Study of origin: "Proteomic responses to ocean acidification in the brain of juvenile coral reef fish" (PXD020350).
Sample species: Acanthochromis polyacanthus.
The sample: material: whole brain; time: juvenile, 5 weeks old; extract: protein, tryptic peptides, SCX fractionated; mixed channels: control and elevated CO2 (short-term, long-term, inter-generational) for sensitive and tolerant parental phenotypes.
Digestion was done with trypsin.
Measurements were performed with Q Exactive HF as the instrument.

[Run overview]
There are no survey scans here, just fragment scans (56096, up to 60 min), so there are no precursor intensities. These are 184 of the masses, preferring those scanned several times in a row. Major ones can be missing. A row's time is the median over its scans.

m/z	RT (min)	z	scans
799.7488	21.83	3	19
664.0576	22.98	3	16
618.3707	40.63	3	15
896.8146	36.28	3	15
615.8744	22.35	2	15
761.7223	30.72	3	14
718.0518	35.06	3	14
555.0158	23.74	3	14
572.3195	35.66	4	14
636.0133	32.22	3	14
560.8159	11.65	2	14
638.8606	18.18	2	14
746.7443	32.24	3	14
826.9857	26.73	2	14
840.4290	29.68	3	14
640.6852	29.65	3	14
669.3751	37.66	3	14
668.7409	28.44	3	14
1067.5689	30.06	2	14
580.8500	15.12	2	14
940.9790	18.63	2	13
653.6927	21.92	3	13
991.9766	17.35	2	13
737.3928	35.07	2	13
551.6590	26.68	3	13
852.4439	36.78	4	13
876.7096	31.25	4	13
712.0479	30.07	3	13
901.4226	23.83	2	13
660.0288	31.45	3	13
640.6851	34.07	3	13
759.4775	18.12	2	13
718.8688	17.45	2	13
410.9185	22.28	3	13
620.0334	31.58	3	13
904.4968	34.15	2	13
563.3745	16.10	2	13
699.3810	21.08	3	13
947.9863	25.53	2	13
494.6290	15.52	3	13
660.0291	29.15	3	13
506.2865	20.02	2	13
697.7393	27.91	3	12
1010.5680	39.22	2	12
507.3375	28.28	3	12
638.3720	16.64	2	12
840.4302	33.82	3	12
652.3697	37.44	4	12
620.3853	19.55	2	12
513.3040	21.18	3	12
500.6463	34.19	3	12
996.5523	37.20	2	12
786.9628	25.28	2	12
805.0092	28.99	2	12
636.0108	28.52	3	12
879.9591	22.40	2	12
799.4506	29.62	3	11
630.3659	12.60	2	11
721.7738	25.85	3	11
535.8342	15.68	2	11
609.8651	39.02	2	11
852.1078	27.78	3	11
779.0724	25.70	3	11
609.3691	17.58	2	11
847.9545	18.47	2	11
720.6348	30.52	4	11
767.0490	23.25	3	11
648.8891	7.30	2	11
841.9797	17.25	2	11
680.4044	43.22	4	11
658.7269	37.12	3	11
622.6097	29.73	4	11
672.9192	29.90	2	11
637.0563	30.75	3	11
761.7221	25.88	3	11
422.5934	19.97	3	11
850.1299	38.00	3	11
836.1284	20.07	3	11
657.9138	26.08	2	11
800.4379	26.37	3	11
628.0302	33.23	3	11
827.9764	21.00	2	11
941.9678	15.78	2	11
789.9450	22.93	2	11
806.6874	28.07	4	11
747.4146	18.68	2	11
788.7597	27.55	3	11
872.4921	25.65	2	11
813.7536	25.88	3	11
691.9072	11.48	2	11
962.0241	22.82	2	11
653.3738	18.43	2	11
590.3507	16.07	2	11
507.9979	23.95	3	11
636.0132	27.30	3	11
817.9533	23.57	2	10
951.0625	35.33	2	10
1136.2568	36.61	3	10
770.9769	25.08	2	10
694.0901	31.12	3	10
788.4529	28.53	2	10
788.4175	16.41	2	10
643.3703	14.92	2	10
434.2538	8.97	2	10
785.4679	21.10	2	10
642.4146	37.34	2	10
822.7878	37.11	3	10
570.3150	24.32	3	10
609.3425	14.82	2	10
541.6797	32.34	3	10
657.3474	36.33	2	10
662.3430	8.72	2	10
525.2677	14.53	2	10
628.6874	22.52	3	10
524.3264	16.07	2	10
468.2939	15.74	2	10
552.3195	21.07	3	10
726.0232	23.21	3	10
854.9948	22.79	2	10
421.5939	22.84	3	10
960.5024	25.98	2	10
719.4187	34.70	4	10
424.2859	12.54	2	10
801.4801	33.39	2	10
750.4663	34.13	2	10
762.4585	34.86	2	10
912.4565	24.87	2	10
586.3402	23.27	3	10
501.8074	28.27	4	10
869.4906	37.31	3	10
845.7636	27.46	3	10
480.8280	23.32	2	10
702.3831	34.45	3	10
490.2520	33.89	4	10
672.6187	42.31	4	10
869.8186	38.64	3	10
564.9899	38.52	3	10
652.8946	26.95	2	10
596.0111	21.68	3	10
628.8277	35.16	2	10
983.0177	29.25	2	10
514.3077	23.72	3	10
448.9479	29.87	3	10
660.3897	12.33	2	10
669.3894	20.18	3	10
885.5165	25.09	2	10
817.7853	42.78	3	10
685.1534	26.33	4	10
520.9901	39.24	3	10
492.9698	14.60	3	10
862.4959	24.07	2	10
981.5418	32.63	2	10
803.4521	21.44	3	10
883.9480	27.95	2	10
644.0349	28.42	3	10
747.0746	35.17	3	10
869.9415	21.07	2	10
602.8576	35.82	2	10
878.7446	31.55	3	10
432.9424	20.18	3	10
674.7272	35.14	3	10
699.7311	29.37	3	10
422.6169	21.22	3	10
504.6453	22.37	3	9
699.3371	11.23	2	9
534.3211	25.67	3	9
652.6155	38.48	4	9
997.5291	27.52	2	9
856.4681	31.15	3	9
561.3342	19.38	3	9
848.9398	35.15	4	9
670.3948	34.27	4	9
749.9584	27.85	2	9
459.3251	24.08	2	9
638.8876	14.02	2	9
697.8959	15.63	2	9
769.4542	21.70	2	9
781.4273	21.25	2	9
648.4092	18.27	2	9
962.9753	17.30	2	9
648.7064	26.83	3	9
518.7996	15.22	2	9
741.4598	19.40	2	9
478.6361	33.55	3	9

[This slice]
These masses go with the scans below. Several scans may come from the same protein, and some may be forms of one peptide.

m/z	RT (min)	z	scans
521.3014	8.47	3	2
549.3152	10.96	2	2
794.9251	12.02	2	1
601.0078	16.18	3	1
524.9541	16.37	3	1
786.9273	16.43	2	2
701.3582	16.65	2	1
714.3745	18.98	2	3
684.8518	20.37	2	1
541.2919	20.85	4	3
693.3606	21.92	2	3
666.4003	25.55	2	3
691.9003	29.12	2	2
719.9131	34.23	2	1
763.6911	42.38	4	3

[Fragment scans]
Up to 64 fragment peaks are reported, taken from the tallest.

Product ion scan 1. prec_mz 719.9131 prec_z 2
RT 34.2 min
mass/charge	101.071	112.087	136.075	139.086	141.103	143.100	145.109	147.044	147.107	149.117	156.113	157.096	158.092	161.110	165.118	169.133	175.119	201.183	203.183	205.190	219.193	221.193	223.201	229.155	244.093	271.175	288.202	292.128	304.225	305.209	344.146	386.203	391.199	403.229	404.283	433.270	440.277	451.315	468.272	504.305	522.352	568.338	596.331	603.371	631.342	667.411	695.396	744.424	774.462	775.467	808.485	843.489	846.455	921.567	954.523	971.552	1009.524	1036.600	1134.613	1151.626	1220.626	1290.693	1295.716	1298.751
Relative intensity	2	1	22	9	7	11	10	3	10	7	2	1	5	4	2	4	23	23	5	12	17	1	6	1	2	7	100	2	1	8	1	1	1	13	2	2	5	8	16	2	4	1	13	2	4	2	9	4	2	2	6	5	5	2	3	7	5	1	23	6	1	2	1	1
Plausible peptides:
1. [+304.2054]-YQVILDDLR [0.99]
Protein: Keratin 18a, tandem duplicate 1 (A0A3Q1G7P9) (or a close relative)
Fragment ions: 288.202 is y_2; 175.119 is y_1; 136.075 is imm. Y; 468.272 is b_1; 596.331 is b_2; 403.229 is y_3; 695.396 is b_3; 971.552 is y_8; 271.175 is y_2-NH3; 1151.626 is b_7; 808.485 is b_4; 843.489 is y_7; 440.277 is a_1; 158.092 is y_1-NH3; 744.424 is y_6; 631.342 is y_5; 954.523 is y_8-NH3; 101.071 is imm. Q; 921.567 is b_5; 667.411 is a_3; 568.338 is a_2; 1036.600 is b_6; 112.087 is imm. R-NH3; 344.146 is LDD internal; 386.203 is y_3-NH3

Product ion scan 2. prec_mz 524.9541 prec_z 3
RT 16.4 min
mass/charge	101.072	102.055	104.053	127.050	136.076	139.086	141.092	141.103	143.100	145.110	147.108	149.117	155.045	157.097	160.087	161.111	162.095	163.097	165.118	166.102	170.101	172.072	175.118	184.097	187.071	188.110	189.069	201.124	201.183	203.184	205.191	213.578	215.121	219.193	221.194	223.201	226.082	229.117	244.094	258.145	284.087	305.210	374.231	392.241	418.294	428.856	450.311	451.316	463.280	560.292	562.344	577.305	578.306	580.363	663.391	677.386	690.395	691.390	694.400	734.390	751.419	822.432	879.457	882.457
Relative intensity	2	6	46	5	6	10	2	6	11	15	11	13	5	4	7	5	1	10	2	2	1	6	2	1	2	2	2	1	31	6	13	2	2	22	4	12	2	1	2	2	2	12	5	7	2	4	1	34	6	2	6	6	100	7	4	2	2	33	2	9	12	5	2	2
Plausible peptides:
1. [+304.2054]-SADIMGNEK[+304.2054] [0.99]
Protein: Keratin 18a, tandem duplicate 1 (A0A3Q1G7P9) (or a close relative)
Fragment ions: 578.306 is b_3; 104.053 is imm. M; 451.316 is y_1; 691.390 is b_4; 751.419 is y_4; 305.210 is tag ion; 734.390 is y_4-NH3; 392.241 is b_1; 580.363 is y_2; 102.055 is imm. E; 172.072 is GN internal; 463.280 is b_2; 562.344 is y_2-H2O; 822.432 is b_5; 663.391 is a_4; 694.400 is y_3; 882.457 is y_5; 244.094 is NE internal; 226.082 is NE-H2O internal; 560.292 is b_3-H2O; 677.386 is y_3-NH3; 189.069 is MG internal; 879.457 is b_6; 187.071 is AD internal; 201.124 is DI-CO internal; 229.117 is DI internal

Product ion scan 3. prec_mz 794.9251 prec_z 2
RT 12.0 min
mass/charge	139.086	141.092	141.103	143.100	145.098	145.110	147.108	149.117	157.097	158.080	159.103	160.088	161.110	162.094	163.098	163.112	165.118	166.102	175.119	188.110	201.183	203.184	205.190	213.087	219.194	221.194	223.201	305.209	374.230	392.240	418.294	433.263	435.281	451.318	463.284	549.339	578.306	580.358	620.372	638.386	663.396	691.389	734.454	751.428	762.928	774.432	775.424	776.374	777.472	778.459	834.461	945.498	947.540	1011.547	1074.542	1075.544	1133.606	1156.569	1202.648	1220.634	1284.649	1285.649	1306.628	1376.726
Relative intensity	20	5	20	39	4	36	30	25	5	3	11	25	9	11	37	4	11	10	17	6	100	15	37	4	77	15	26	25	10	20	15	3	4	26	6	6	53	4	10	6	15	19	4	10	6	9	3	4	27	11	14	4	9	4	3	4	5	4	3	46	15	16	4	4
Compared with scan 2, the neutral mass is about 16.00 Da heavier. The peaks in common include scan 2's b_1, b_2, b_3, b_4, y_1, y_2 and y_4.
Plausible peptides:
1. [+304.2054]-SADIM[+15.9949]GNEK[+304.2054] [0.90]
Protein: Keratin 18a, tandem duplicate 1 (A0A3Q1G7P9) (or a close relative)
Fragment ions: 578.306 is b_3; 451.318 is y_1; 305.209 is tag ion; 392.240 is b_1; 691.389 is b_4; 663.396 is a_4; 834.461 is y_5-CH4SO; 751.428 is y_4; 947.540 is y_6-CH4SO; 774.432 is b_5-CH4SO; 463.284 is b_2; 762.928 is prec-CH4SO 2+; 1133.606 is y_8-CH4SO; 945.498 is b_7-CH4SO; 580.358 is y_2; 1011.547 is y_6; 435.281 is a_2

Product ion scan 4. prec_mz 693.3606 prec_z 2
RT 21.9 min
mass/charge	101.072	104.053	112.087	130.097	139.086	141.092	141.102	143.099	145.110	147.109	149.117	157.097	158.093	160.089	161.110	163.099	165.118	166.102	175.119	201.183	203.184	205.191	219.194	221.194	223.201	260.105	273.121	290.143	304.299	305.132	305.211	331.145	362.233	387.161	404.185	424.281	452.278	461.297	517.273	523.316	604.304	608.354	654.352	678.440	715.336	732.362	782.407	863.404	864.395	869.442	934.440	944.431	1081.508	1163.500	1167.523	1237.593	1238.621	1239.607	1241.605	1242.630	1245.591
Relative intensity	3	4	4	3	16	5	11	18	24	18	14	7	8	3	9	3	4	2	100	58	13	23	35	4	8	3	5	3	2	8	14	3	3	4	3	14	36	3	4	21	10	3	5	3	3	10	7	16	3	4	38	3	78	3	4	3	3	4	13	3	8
Plausible peptides:
1. [+304.2054]-FAMQSLNDR [0.99]
Protein: Keratin 18a, tandem duplicate 1 (A0A3Q1G7P9) (or a close relative)
Fragment ions: 175.119 is y_1; 934.440 is y_8; 452.278 is b_1; 523.316 is b_2; 863.404 is y_7; 424.281 is a_1; 305.211 is tag ion; 732.362 is y_6; 604.304 is y_5; 158.093 is y_1-NH3; 782.407 is b_4; 654.352 is b_3; 273.121 is y_2-NH3; 112.087 is imm. R-NH3; 104.053 is imm. M; 517.273 is y_4; 387.161 is y_3-NH3; 869.442 is b_5; 404.185 is y_3; 715.336 is y_6-NH3; 290.143 is y_2; 101.072 is imm. Q

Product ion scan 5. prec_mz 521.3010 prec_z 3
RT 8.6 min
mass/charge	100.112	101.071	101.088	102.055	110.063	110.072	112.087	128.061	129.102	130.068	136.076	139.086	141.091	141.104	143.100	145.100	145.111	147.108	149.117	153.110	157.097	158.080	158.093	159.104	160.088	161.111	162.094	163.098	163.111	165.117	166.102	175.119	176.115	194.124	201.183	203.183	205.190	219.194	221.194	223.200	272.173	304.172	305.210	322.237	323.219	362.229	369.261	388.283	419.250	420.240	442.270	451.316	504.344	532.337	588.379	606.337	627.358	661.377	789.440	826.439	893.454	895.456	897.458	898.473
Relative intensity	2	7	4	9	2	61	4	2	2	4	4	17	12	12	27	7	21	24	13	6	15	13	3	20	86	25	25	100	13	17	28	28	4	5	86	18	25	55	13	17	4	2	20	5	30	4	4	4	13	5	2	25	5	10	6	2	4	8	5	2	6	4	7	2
Plausible peptides:
1. [+304.2054]-NLEQANHK[+304.2054] [0.90]
Protein: Keratin 18a, tandem duplicate 1 (A0A3Q1G7P9) (or a close relative)
Fragment ions: 110.072 is imm. H; 451.316 is y_1; 305.210 is tag ion; 419.250 is b_1; 532.337 is b_2; 102.055 is imm. E; 661.377 is b_3; 101.071 is imm. Q; 588.379 is y_2; 789.440 is b_4; 504.344 is a_2

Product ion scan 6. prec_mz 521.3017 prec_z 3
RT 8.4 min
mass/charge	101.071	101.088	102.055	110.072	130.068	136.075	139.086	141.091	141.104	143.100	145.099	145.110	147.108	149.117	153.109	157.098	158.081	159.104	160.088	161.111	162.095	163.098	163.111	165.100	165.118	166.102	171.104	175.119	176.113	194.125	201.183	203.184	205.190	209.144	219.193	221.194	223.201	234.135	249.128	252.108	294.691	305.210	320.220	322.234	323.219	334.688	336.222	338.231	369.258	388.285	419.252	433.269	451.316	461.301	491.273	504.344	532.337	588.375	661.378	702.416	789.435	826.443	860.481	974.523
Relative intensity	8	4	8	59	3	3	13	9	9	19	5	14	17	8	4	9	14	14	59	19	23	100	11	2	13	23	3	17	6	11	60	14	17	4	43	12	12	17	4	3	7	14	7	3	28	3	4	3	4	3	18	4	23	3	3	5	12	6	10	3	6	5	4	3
Same precursor as scan 5 and at about the same time. The peaks in common include scan 5's b_1, b_2, b_3, b_4, y_1 and y_2.
Plausible peptides:
1. [+304.2054]-NLEQANHK[+304.2054] [0.99]
Protein: Keratin 18a, tandem duplicate 1 (A0A3Q1G7P9) (or a close relative)
Fragment ions: 110.072 is imm. H; 451.316 is y_1; 419.252 is b_1; 305.210 is tag ion; 532.337 is b_2; 661.378 is b_3; 102.055 is imm. E; 101.071 is imm. Q; 294.691 is y_2 2+; 588.375 is y_2; 789.435 is b_4; 504.344 is a_2; 860.481 is b_5; 702.416 is y_3; 974.523 is b_6

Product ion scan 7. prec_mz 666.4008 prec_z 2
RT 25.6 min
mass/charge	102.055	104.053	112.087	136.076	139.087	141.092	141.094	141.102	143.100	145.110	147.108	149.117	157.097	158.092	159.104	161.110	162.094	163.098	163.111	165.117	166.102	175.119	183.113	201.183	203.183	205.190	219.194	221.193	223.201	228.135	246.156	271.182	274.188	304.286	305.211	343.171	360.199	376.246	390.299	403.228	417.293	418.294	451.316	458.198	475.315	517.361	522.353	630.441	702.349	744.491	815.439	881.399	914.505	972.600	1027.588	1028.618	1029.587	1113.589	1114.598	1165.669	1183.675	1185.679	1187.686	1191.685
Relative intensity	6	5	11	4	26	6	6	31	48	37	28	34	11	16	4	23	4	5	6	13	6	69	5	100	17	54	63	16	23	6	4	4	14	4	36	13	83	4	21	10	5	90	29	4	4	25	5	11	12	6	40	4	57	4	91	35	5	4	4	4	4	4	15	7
Plausible peptides:
1. [+304.2054]-LVLNIDNAR [0.99]
Protein: Keratin 18a, tandem duplicate 1 (A0A3Q1G7P9) (or a close relative)
Fragment ions: 418.294 is b_1; 360.199 is y_3; 175.119 is y_1; 914.505 is y_8; 815.439 is y_7; 305.211 is tag ion; 517.361 is b_2; 390.299 is a_1; 158.092 is y_1-NH3; 343.171 is y_3-NH3; 702.349 is y_6; 630.441 is b_3; 112.087 is imm. R-NH3; 744.491 is b_4; 972.600 is b_6; 246.156 is y_2; 458.198 is y_4-NH3

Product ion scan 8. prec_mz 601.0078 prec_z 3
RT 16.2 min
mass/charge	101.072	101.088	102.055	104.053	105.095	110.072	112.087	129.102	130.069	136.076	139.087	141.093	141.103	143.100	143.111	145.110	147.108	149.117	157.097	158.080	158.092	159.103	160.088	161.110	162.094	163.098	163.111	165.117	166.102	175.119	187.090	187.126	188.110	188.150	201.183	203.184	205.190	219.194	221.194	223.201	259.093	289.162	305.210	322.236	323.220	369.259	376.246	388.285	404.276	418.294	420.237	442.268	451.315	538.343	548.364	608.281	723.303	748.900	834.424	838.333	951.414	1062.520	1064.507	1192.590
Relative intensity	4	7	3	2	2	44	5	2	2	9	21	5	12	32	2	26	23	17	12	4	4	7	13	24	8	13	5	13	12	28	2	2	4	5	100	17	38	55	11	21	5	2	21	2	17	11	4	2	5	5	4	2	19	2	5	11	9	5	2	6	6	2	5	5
Plausible peptides:
1. [+304.2054]-K[+304.2054]LIDDTNMSR [0.90]
Protein: Keratin 18a, tandem duplicate 1 (A0A3Q1G7P9) (or a close relative)
Fragment ions: 175.119 is y_1; 305.210 is tag ion; 608.281 is y_5; 369.259 is b_1 2+; 723.303 is y_6; 951.414 is y_8; 838.333 is y_7; 1064.507 is y_9; 112.087 is imm. R-NH3; 158.092 is y_1-NH3; 104.053 is imm. M

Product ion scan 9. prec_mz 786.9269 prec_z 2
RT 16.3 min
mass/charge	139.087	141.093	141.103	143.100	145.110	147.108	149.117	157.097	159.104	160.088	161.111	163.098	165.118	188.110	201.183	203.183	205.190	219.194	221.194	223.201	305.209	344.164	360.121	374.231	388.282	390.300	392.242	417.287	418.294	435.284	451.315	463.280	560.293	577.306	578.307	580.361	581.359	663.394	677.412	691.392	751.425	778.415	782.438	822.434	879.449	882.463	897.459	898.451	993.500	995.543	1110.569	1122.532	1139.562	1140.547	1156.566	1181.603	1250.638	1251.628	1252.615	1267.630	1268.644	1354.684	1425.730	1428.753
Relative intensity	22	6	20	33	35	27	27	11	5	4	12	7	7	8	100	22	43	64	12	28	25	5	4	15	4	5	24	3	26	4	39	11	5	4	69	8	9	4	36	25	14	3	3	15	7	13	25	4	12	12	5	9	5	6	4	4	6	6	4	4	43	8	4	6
Same neutral mass as scan 2, at another charge and at about the same time. Shared peaks include scan 2's b_3, b_4, b_5, b_6, y_1, y_2, y_4 and y_5.
Plausible peptides:
1. [+304.2054]-SADIMGNEK[+304.2054] [0.99]
Protein: Keratin 18a, tandem duplicate 1 (A0A3Q1G7P9) (or a close relative)
Fragment ions: 578.307 is b_3; 451.315 is y_1; 691.392 is b_4; 305.209 is tag ion; 392.242 is b_1; 822.434 is b_5; 751.425 is y_4; 882.463 is y_5; 995.543 is y_6; 993.500 is b_7; 463.280 is b_2; 1122.532 is b_8; 580.361 is y_2; 879.449 is b_6; 560.293 is b_3-H2O; 1110.569 is y_7; 1181.603 is y_8; 663.394 is a_4; 435.284 is a_2; 778.415 is prec-NH3 2+

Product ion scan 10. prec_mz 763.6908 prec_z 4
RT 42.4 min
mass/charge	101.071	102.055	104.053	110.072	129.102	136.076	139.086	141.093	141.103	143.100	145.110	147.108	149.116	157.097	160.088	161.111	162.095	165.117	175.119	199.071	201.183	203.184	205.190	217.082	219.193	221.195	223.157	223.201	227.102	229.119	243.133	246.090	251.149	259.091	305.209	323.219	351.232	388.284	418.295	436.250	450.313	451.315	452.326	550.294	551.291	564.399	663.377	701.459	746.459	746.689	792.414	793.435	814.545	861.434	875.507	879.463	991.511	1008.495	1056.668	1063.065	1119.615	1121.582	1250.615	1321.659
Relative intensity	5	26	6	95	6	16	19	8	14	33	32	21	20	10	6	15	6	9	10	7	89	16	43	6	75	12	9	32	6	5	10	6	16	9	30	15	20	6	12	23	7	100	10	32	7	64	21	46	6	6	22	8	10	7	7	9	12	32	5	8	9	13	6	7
Plausible peptides:
1. [+304.2054]-MNLESEIEALK[+304.2054]EELIHLK[+304.2054] [0.99]
Protein: Keratin 18a, tandem duplicate 1 (A0A3Q1G7P9) (or a close relative)
Fragment ions: 451.315 is y_1; 110.072 is imm. H; 564.399 is y_2; 701.459 is y_3; 1008.495 is b_6; 550.294 is b_2; 305.209 is tag ion; 102.055 is imm. E; 436.250 is b_1; 792.414 is b_4; 663.377 is b_3; 351.232 is y_3 2+; 251.149 is IH internal; 1121.582 is b_7; 243.133 is LE internal; 814.545 is y_4; 259.091 is EE internal; 879.463 is b_5; 1119.615 is b_14 2+; 1063.065 is b_13 2+; 1321.659 is b_9; 199.071 is ES-H2O internal; 861.434 is b_5-H2O; 1250.615 is b_8; 217.082 is ES internal; 104.053 is imm. M; 1056.668 is y_6

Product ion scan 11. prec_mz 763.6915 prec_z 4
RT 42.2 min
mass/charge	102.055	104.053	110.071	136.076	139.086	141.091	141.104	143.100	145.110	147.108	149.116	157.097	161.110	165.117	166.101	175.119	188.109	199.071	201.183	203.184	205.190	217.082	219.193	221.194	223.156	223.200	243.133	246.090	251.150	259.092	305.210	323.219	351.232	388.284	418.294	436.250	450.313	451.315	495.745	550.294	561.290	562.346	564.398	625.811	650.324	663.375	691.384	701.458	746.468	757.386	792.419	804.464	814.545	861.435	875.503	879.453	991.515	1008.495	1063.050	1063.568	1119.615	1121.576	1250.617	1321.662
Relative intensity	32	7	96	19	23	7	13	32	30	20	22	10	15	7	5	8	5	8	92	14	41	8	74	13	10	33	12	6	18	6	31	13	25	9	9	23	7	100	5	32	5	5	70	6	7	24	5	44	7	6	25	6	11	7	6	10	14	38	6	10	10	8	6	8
The same precursor as scan 10 and at about the same time. Shared peaks include that scan's b_9, b_13 2+, b_14 2+, y_1, y_2, y_3, y_3 2+ and y_4.
Plausible peptides:
1. [+304.2054]-MNLESEIEALK[+304.2054]EELIHLK[+304.2054] [0.99]
Protein: Keratin 18a, tandem duplicate 1 (A0A3Q1G7P9) (or a close relative)
Fragment ions: 451.315 is y_1; 110.071 is imm. H; 564.398 is y_2; 701.458 is y_3; 1008.495 is b_6; 550.294 is b_2; 102.055 is imm. E; 305.210 is tag ion; 792.419 is b_4; 351.232 is y_3 2+; 663.375 is b_3; 436.250 is b_1; 251.150 is IH internal; 243.133 is LE internal; 814.545 is y_4; 1119.615 is b_14 2+; 223.156 is IH-CO internal; 879.453 is b_5; 199.071 is ES-H2O internal; 1121.576 is b_7; 1321.662 is b_9; 217.082 is ES internal; 104.053 is imm. M; 746.468 is EALK[+304.2054] internal; 861.435 is b_5-H2O; 1250.617 is b_8; 259.092 is EE internal; 1063.050 is b_13 2+; 562.346 is K[+304.2054]E internal

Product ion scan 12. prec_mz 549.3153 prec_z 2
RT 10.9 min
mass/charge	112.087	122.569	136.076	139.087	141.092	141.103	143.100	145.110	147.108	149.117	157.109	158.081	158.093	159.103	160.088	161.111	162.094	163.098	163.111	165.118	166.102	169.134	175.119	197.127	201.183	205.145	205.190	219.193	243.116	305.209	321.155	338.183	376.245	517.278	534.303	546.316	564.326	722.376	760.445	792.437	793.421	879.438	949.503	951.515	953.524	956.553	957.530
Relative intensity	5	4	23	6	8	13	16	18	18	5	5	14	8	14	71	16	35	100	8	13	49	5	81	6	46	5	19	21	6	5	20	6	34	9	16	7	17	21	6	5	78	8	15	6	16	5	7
Plausible peptides:
1. [+304.2054]-ASTPVYR [0.95]
Protein: Keratin 18a, tandem duplicate 1 (A0A3Q1G7P9) (or a close relative)
Fragment ions: 175.119 is y_1; 376.245 is b_1; 136.076 is imm. Y; 722.376 is y_6; 321.155 is y_2-NH3; 564.326 is b_3; 534.303 is y_4; 517.278 is y_4-NH3; 158.093 is y_1-NH3; 546.316 is b_3-H2O; 338.183 is y_2; 760.445 is b_5; 112.087 is imm. R-NH3; 305.209 is tag ion; 157.109 is y_1-H2O

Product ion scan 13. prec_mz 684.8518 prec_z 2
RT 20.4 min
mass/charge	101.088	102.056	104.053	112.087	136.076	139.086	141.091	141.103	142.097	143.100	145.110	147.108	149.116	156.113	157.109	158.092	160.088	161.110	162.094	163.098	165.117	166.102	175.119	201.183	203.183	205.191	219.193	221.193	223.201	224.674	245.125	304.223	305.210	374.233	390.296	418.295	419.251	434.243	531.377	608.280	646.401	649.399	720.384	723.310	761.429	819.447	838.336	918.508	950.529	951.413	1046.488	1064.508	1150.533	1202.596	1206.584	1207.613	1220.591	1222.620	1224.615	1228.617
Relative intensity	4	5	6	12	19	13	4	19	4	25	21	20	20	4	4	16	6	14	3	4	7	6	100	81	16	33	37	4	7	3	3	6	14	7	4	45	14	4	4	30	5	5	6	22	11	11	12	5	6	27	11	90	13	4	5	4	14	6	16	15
Against scan 8, the neutral mass is about 432.31 Da lighter. Shared peaks include scan 8's y_1, y_5, y_6, y_7 and y_8.
Plausible peptides:
1. [+304.2054]-LIDDTNMSR [0.90]
Protein: Keratin 18a, tandem duplicate 1 (A0A3Q1G7P9) (or a close relative)
Fragment ions: 175.119 is y_1; 418.295 is b_1; 608.280 is y_5; 951.413 is y_8; 723.310 is y_6; 158.092 is y_1-NH3; 305.210 is tag ion; 838.336 is y_7; 112.087 is imm. R-NH3; 761.429 is b_4; 104.053 is imm. M; 646.401 is b_3; 531.377 is b_2; 390.296 is a_1; 157.109 is y_1-H2O; 245.125 is y_2-NH3
Probably mixed in: [+304.2054]-NTAEVVYLR, 2+, precursor 684.89. Ions: 649.399 is y_5; 720.384 is b_4; 819.447 is b_5; 950.529 is y_8

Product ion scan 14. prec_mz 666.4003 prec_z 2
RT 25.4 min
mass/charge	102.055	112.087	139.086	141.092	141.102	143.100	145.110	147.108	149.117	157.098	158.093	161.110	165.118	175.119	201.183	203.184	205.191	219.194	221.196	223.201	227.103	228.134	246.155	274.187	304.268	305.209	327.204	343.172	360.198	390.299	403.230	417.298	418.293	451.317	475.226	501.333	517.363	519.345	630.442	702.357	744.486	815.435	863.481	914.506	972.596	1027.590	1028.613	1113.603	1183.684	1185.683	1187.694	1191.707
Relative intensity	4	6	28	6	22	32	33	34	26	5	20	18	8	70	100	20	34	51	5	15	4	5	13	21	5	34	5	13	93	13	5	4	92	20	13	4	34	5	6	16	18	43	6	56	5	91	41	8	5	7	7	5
The same precursor as scan 7 and at about the same time. Shared peaks include that scan's b_4, b_6, y_1, y_2, y_3, y_6, y_7 and y_8.
Plausible peptides:
1. [+304.2054]-LVLNIDNAR [0.99]
Protein: Keratin 18a, tandem duplicate 1 (A0A3Q1G7P9) (or a close relative)
Fragment ions: 360.198 is y_3; 418.293 is b_1; 175.119 is y_1; 914.506 is y_8; 815.435 is y_7; 305.209 is tag ion; 517.363 is b_2; 158.093 is y_1-NH3; 744.486 is b_4; 702.357 is y_6; 246.155 is y_2; 343.172 is y_3-NH3; 475.226 is y_4; 390.299 is a_1; 112.087 is imm. R-NH3; 630.442 is b_3; 228.134 is LN internal; 327.204 is VLN internal; 972.596 is b_6

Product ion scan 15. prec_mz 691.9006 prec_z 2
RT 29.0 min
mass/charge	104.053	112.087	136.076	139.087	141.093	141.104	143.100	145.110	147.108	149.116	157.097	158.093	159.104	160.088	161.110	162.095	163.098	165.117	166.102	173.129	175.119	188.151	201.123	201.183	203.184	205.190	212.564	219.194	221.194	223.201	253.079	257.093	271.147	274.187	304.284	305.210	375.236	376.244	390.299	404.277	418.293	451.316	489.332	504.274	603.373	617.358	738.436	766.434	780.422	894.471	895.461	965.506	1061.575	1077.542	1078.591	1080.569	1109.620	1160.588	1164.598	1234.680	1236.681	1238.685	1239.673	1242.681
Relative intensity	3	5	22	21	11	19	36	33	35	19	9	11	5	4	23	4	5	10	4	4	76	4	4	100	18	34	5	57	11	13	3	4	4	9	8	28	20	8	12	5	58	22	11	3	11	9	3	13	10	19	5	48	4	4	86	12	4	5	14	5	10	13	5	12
Plausible peptides:
1. [+304.2054]-LANYLETVR [0.99]
Protein: Keratin 18a, tandem duplicate 1 (A0A3Q1G7P9) (or a close relative)
Fragment ions: 175.119 is y_1; 418.293 is b_1; 965.506 is y_8; 305.210 is tag ion; 136.076 is imm. Y; 375.236 is y_3; 894.471 is y_7; 766.434 is b_4; 390.299 is a_1; 158.093 is y_1-NH3; 489.332 is b_2; 603.373 is b_3; 780.422 is y_6; 617.358 is y_5; 274.187 is y_2; 112.087 is imm. R-NH3; 1109.620 is b_7; 504.274 is y_4

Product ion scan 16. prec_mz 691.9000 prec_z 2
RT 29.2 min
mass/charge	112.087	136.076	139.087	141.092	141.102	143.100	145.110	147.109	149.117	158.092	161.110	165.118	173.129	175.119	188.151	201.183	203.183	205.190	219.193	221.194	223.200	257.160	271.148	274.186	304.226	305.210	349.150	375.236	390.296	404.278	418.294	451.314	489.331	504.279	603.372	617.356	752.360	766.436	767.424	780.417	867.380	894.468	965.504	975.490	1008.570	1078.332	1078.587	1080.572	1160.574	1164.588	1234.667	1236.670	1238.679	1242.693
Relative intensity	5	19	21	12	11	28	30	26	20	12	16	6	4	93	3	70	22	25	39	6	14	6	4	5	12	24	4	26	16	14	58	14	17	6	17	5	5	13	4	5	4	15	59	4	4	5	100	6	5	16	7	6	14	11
The same precursor as scan 15 and at about the same time. The peaks in common include scan 15's y_1, y_2, y_3, y_4, y_5, y_6, y_7 and y_8.
Plausible peptides:
1. [+304.2054]-LANYLETVR [0.99]
Protein: Keratin 18a, tandem duplicate 1 (A0A3Q1G7P9) (or a close relative)
Fragment ions: 175.119 is y_1; 965.504 is y_8; 418.294 is b_1; 375.236 is y_3; 305.210 is tag ion; 136.076 is imm. Y; 489.331 is b_2; 603.372 is b_3; 390.296 is a_1; 894.468 is y_7; 766.436 is b_4; 158.092 is y_1-NH3; 504.279 is y_4; 257.160 is y_2-NH3; 274.186 is y_2; 112.087 is imm. R-NH3; 780.417 is y_6; 617.356 is y_5; 1008.570 is b_6; 349.150 is ANY internal

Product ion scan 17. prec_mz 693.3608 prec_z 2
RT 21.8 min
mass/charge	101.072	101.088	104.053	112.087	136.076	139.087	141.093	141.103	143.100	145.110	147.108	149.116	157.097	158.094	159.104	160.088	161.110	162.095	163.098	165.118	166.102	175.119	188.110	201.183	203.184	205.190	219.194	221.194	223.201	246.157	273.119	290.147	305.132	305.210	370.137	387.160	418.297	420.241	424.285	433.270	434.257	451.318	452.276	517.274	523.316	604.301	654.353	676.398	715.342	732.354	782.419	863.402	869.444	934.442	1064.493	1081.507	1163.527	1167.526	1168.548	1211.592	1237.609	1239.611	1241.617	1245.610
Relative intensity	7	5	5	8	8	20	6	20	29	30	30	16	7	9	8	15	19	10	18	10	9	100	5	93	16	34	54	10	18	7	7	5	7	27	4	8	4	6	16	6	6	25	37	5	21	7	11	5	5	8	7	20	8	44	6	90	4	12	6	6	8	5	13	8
Same precursor as scan 4 and at about the same time. Recurring here: scan 4's b_5, y_1, y_2, y_4, y_5, y_6, y_7 and y_8.
Plausible peptides:
1. [+304.2054]-FAMQSLNDR [0.99]
Protein: Keratin 18a, tandem duplicate 1 (A0A3Q1G7P9) (or a close relative)
Fragment ions: 175.119 is y_1; 934.442 is y_8; 452.276 is b_1; 305.210 is tag ion; 523.316 is b_2; 863.402 is y_7; 424.285 is a_1; 654.353 is b_3; 158.094 is y_1-NH3; 387.160 is y_3-NH3; 732.354 is y_6; 112.087 is imm. R-NH3; 869.444 is b_5; 604.301 is y_5; 782.419 is b_4; 101.072 is imm. Q; 273.119 is y_2-NH3; 1211.592 is b_8; 104.053 is imm. M; 715.342 is y_6-NH3; 290.147 is y_2; 517.274 is y_4

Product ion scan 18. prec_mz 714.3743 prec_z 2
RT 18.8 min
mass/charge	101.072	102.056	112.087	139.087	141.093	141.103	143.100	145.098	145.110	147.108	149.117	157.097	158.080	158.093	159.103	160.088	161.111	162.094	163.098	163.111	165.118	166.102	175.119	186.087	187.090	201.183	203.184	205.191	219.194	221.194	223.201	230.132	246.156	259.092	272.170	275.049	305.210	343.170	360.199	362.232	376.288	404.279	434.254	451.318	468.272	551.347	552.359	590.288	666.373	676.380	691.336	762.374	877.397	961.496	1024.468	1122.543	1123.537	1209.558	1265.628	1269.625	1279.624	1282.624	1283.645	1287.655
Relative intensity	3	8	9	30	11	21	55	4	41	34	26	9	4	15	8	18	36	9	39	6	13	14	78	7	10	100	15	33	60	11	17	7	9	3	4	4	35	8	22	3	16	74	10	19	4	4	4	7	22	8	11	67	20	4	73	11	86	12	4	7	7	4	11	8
Plausible peptides:
1. [+304.2054]-VFDATTENAR [0.99]
Protein: Keratin 18a, tandem duplicate 1 (A0A3Q1G7P9) (or a close relative)
Fragment ions: 175.119 is y_1; 404.279 is b_1; 1024.468 is y_9; 762.374 is y_7; 305.210 is tag ion; 360.199 is y_3; 666.373 is b_3; 877.397 is y_8; 376.288 is a_1; 158.093 is y_1-NH3; 691.336 is y_6; 112.087 is imm. R-NH3; 246.156 is y_2; 343.170 is y_3-NH3; 102.056 is imm. E; 590.288 is y_5; 551.347 is b_2

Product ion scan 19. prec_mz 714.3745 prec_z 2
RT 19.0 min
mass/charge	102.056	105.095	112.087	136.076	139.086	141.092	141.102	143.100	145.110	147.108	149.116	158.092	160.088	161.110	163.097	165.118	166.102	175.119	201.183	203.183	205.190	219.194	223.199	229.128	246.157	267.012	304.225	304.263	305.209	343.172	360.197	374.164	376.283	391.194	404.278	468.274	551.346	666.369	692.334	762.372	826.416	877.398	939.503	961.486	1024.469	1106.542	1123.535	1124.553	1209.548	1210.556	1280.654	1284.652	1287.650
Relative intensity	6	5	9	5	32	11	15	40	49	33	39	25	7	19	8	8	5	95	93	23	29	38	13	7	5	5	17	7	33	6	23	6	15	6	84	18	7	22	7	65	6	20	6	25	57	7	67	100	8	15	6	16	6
Same precursor as scan 18 and at about the same time. Shared peaks include scan 18's b_2, b_3, y_1, y_2, y_3, y_7, y_8 and y_9.
Plausible peptides:
1. [+304.2054]-VFDATTENAR [0.99]
Protein: Keratin 18a, tandem duplicate 1 (A0A3Q1G7P9) (or a close relative)
Fragment ions: 175.119 is y_1; 404.278 is b_1; 762.372 is y_7; 1024.469 is y_9; 305.209 is tag ion; 158.092 is y_1-NH3; 360.197 is y_3; 666.369 is b_3; 877.398 is y_8; 376.283 is a_1; 112.087 is imm. R-NH3; 229.128 is y_2-NH3; 551.346 is b_2; 343.172 is y_3-NH3; 939.503 is b_6; 102.056 is imm. E; 246.157 is y_2

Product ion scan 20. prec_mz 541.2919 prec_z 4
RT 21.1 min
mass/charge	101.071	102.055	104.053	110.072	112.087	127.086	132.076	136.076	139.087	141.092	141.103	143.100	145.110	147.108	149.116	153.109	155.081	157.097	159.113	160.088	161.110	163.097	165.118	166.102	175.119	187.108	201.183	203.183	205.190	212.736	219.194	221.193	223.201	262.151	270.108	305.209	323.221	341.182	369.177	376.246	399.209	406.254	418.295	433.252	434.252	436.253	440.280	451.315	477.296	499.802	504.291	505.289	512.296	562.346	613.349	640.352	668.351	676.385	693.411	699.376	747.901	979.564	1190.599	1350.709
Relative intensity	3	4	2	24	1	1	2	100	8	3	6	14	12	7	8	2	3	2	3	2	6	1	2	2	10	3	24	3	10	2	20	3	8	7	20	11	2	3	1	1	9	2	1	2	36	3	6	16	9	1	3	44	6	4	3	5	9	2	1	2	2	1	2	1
Plausible peptides: no peptide assigned

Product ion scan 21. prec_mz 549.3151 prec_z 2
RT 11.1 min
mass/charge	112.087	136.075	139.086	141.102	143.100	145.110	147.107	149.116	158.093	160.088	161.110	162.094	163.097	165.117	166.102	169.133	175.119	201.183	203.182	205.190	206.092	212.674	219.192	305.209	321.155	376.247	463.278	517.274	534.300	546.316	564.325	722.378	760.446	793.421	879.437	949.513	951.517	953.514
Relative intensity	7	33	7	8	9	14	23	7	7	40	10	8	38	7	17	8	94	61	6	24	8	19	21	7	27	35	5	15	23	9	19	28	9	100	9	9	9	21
Same precursor as scan 12 and at about the same time. Recurring here: scan 12's b_1, b_3, b_5, y_1, y_4 and y_6.
Plausible peptides:
1. [+304.2054]-ASTPVYR [0.98]
Protein: Keratin 18a, tandem duplicate 1 (A0A3Q1G7P9) (or a close relative)
Fragment ions: 175.119 is y_1; 376.247 is b_1; 136.075 is imm. Y; 722.378 is y_6; 321.155 is y_2-NH3; 534.300 is y_4; 564.325 is b_3; 517.274 is y_4-NH3; 546.316 is b_3-H2O; 760.446 is b_5; 158.093 is y_1-NH3; 305.209 is tag ion; 112.087 is imm. R-NH3; 463.278 is b_2

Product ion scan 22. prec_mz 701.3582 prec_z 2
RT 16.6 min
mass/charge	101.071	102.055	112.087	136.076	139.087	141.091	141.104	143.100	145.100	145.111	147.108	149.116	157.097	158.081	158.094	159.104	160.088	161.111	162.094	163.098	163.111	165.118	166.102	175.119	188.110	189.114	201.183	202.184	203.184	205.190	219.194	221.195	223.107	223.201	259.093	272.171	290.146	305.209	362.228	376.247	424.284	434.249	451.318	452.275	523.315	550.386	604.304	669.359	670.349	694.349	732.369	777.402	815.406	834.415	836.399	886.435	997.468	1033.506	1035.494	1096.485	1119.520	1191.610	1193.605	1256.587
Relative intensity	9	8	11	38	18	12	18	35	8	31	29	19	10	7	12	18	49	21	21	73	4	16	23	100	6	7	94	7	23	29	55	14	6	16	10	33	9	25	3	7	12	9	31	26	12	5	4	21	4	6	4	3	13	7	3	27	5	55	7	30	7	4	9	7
Relative to scan 17, this peptide measures about 15.99 Da heavier. Recurring here: scan 17's b_1, b_2, y_1, y_2, y_5 and y_6. Shifted by that mass: that scan's b_3 to 670.349.
Plausible peptides:
1. [+304.2054]-FAM[+15.9949]QSLNDR [0.90]
Protein: Keratin 18a, tandem duplicate 1 (A0A3Q1G7P9) (or a close relative)
Fragment ions: 175.119 is y_1; 886.435 is y_8-CH4SO; 452.275 is b_1; 669.359 is prec-CH4SO 2+; 424.284 is a_1; 158.094 is y_1-NH3; 523.315 is b_2; 112.087 is imm. R-NH3; 290.146 is y_2; 101.071 is imm. Q; 670.349 is b_3; 732.369 is y_6; 604.304 is y_5

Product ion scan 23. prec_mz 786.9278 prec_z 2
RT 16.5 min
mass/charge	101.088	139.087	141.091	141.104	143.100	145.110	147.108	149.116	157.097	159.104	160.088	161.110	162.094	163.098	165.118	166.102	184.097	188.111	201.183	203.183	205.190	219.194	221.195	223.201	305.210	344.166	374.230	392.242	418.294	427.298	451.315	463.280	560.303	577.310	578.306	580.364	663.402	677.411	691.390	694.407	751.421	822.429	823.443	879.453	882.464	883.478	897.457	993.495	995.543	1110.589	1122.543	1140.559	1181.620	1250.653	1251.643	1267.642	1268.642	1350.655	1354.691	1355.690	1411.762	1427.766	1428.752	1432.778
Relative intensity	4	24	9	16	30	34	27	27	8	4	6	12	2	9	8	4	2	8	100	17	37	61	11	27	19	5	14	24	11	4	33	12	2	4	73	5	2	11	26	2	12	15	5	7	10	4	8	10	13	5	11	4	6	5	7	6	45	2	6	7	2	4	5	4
The same neutral mass as scan 2, in a different charge state and at about the same time. Shared peaks include that scan's b_4, b_5, b_6, y_1, y_2, y_3, y_4 and y_5.
Plausible peptides:
1. [+304.2054]-SADIMGNEK[+304.2054] [0.99]
Protein: Keratin 18a, tandem duplicate 1 (A0A3Q1G7P9) (or a close relative)
Fragment ions: 578.306 is b_3; 451.315 is y_1; 691.390 is b_4; 392.242 is b_1; 305.210 is tag ion; 822.429 is b_5; 995.543 is y_6; 751.421 is y_4; 463.280 is b_2; 1122.543 is b_8; 882.464 is y_5; 993.495 is b_7; 879.453 is b_6; 1181.620 is y_8; 580.364 is y_2; 1110.589 is y_7; 694.407 is y_3; 560.303 is b_3-H2O

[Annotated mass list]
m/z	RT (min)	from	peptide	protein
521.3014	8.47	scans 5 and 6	[+304.2054]-NLEQANHK[+304.2054]	Keratin 18a, tandem duplicate 1 (A0A3Q1G7P9) (or a close relative)
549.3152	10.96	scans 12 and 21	[+304.2054]-ASTPVYR	Keratin 18a, tandem duplicate 1 (A0A3Q1G7P9) (or a close relative)
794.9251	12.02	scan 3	[+304.2054]-SADIM[+15.9949]GNEK[+304.2054]	Keratin 18a, tandem duplicate 1 (A0A3Q1G7P9) (or a close relative)
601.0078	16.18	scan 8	[+304.2054]-K[+304.2054]LIDDTNMSR	Keratin 18a, tandem duplicate 1 (A0A3Q1G7P9) (or a close relative)
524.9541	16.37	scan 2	[+304.2054]-SADIMGNEK[+304.2054]	Keratin 18a, tandem duplicate 1 (A0A3Q1G7P9) (or a close relative)
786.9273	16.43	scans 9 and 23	[+304.2054]-SADIMGNEK[+304.2054]	Keratin 18a, tandem duplicate 1 (A0A3Q1G7P9) (or a close relative)
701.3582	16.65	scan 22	[+304.2054]-FAM[+15.9949]QSLNDR	Keratin 18a, tandem duplicate 1 (A0A3Q1G7P9) (or a close relative)
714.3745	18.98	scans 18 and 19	[+304.2054]-VFDATTENAR	Keratin 18a, tandem duplicate 1 (A0A3Q1G7P9) (or a close relative)
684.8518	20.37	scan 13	[+304.2054]-LIDDTNMSR	Keratin 18a, tandem duplicate 1 (A0A3Q1G7P9) (or a close relative)
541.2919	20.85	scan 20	unknown	-
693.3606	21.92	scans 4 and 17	[+304.2054]-FAMQSLNDR	Keratin 18a, tandem duplicate 1 (A0A3Q1G7P9) (or a close relative)
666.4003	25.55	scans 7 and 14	[+304.2054]-LVLNIDNAR	Keratin 18a, tandem duplicate 1 (A0A3Q1G7P9) (or a close relative)
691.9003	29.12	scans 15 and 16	[+304.2054]-LANYLETVR	Keratin 18a, tandem duplicate 1 (A0A3Q1G7P9) (or a close relative)
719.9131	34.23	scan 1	[+304.2054]-YQVILDDLR	Keratin 18a, tandem duplicate 1 (A0A3Q1G7P9) (or a close relative)
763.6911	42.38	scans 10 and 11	[+304.2054]-MNLESEIEALK[+304.2054]EELIHLK[+304.2054]	Keratin 18a, tandem duplicate 1 (A0A3Q1G7P9) (or a close relative)

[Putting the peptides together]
- Scans 1, 2, 3, 4, 5, 6, 7, 8, 9, 10, 11, 12, 13, 14, 15, 16, 17, 18, 19, 21, 22 and 23: 11 peptides of Keratin 18a, tandem duplicate 1 (A0A3Q1G7P9). These scans cover residues 28-34, 83-117, 139-147, 150-168 and 197-224 of its 437 residues.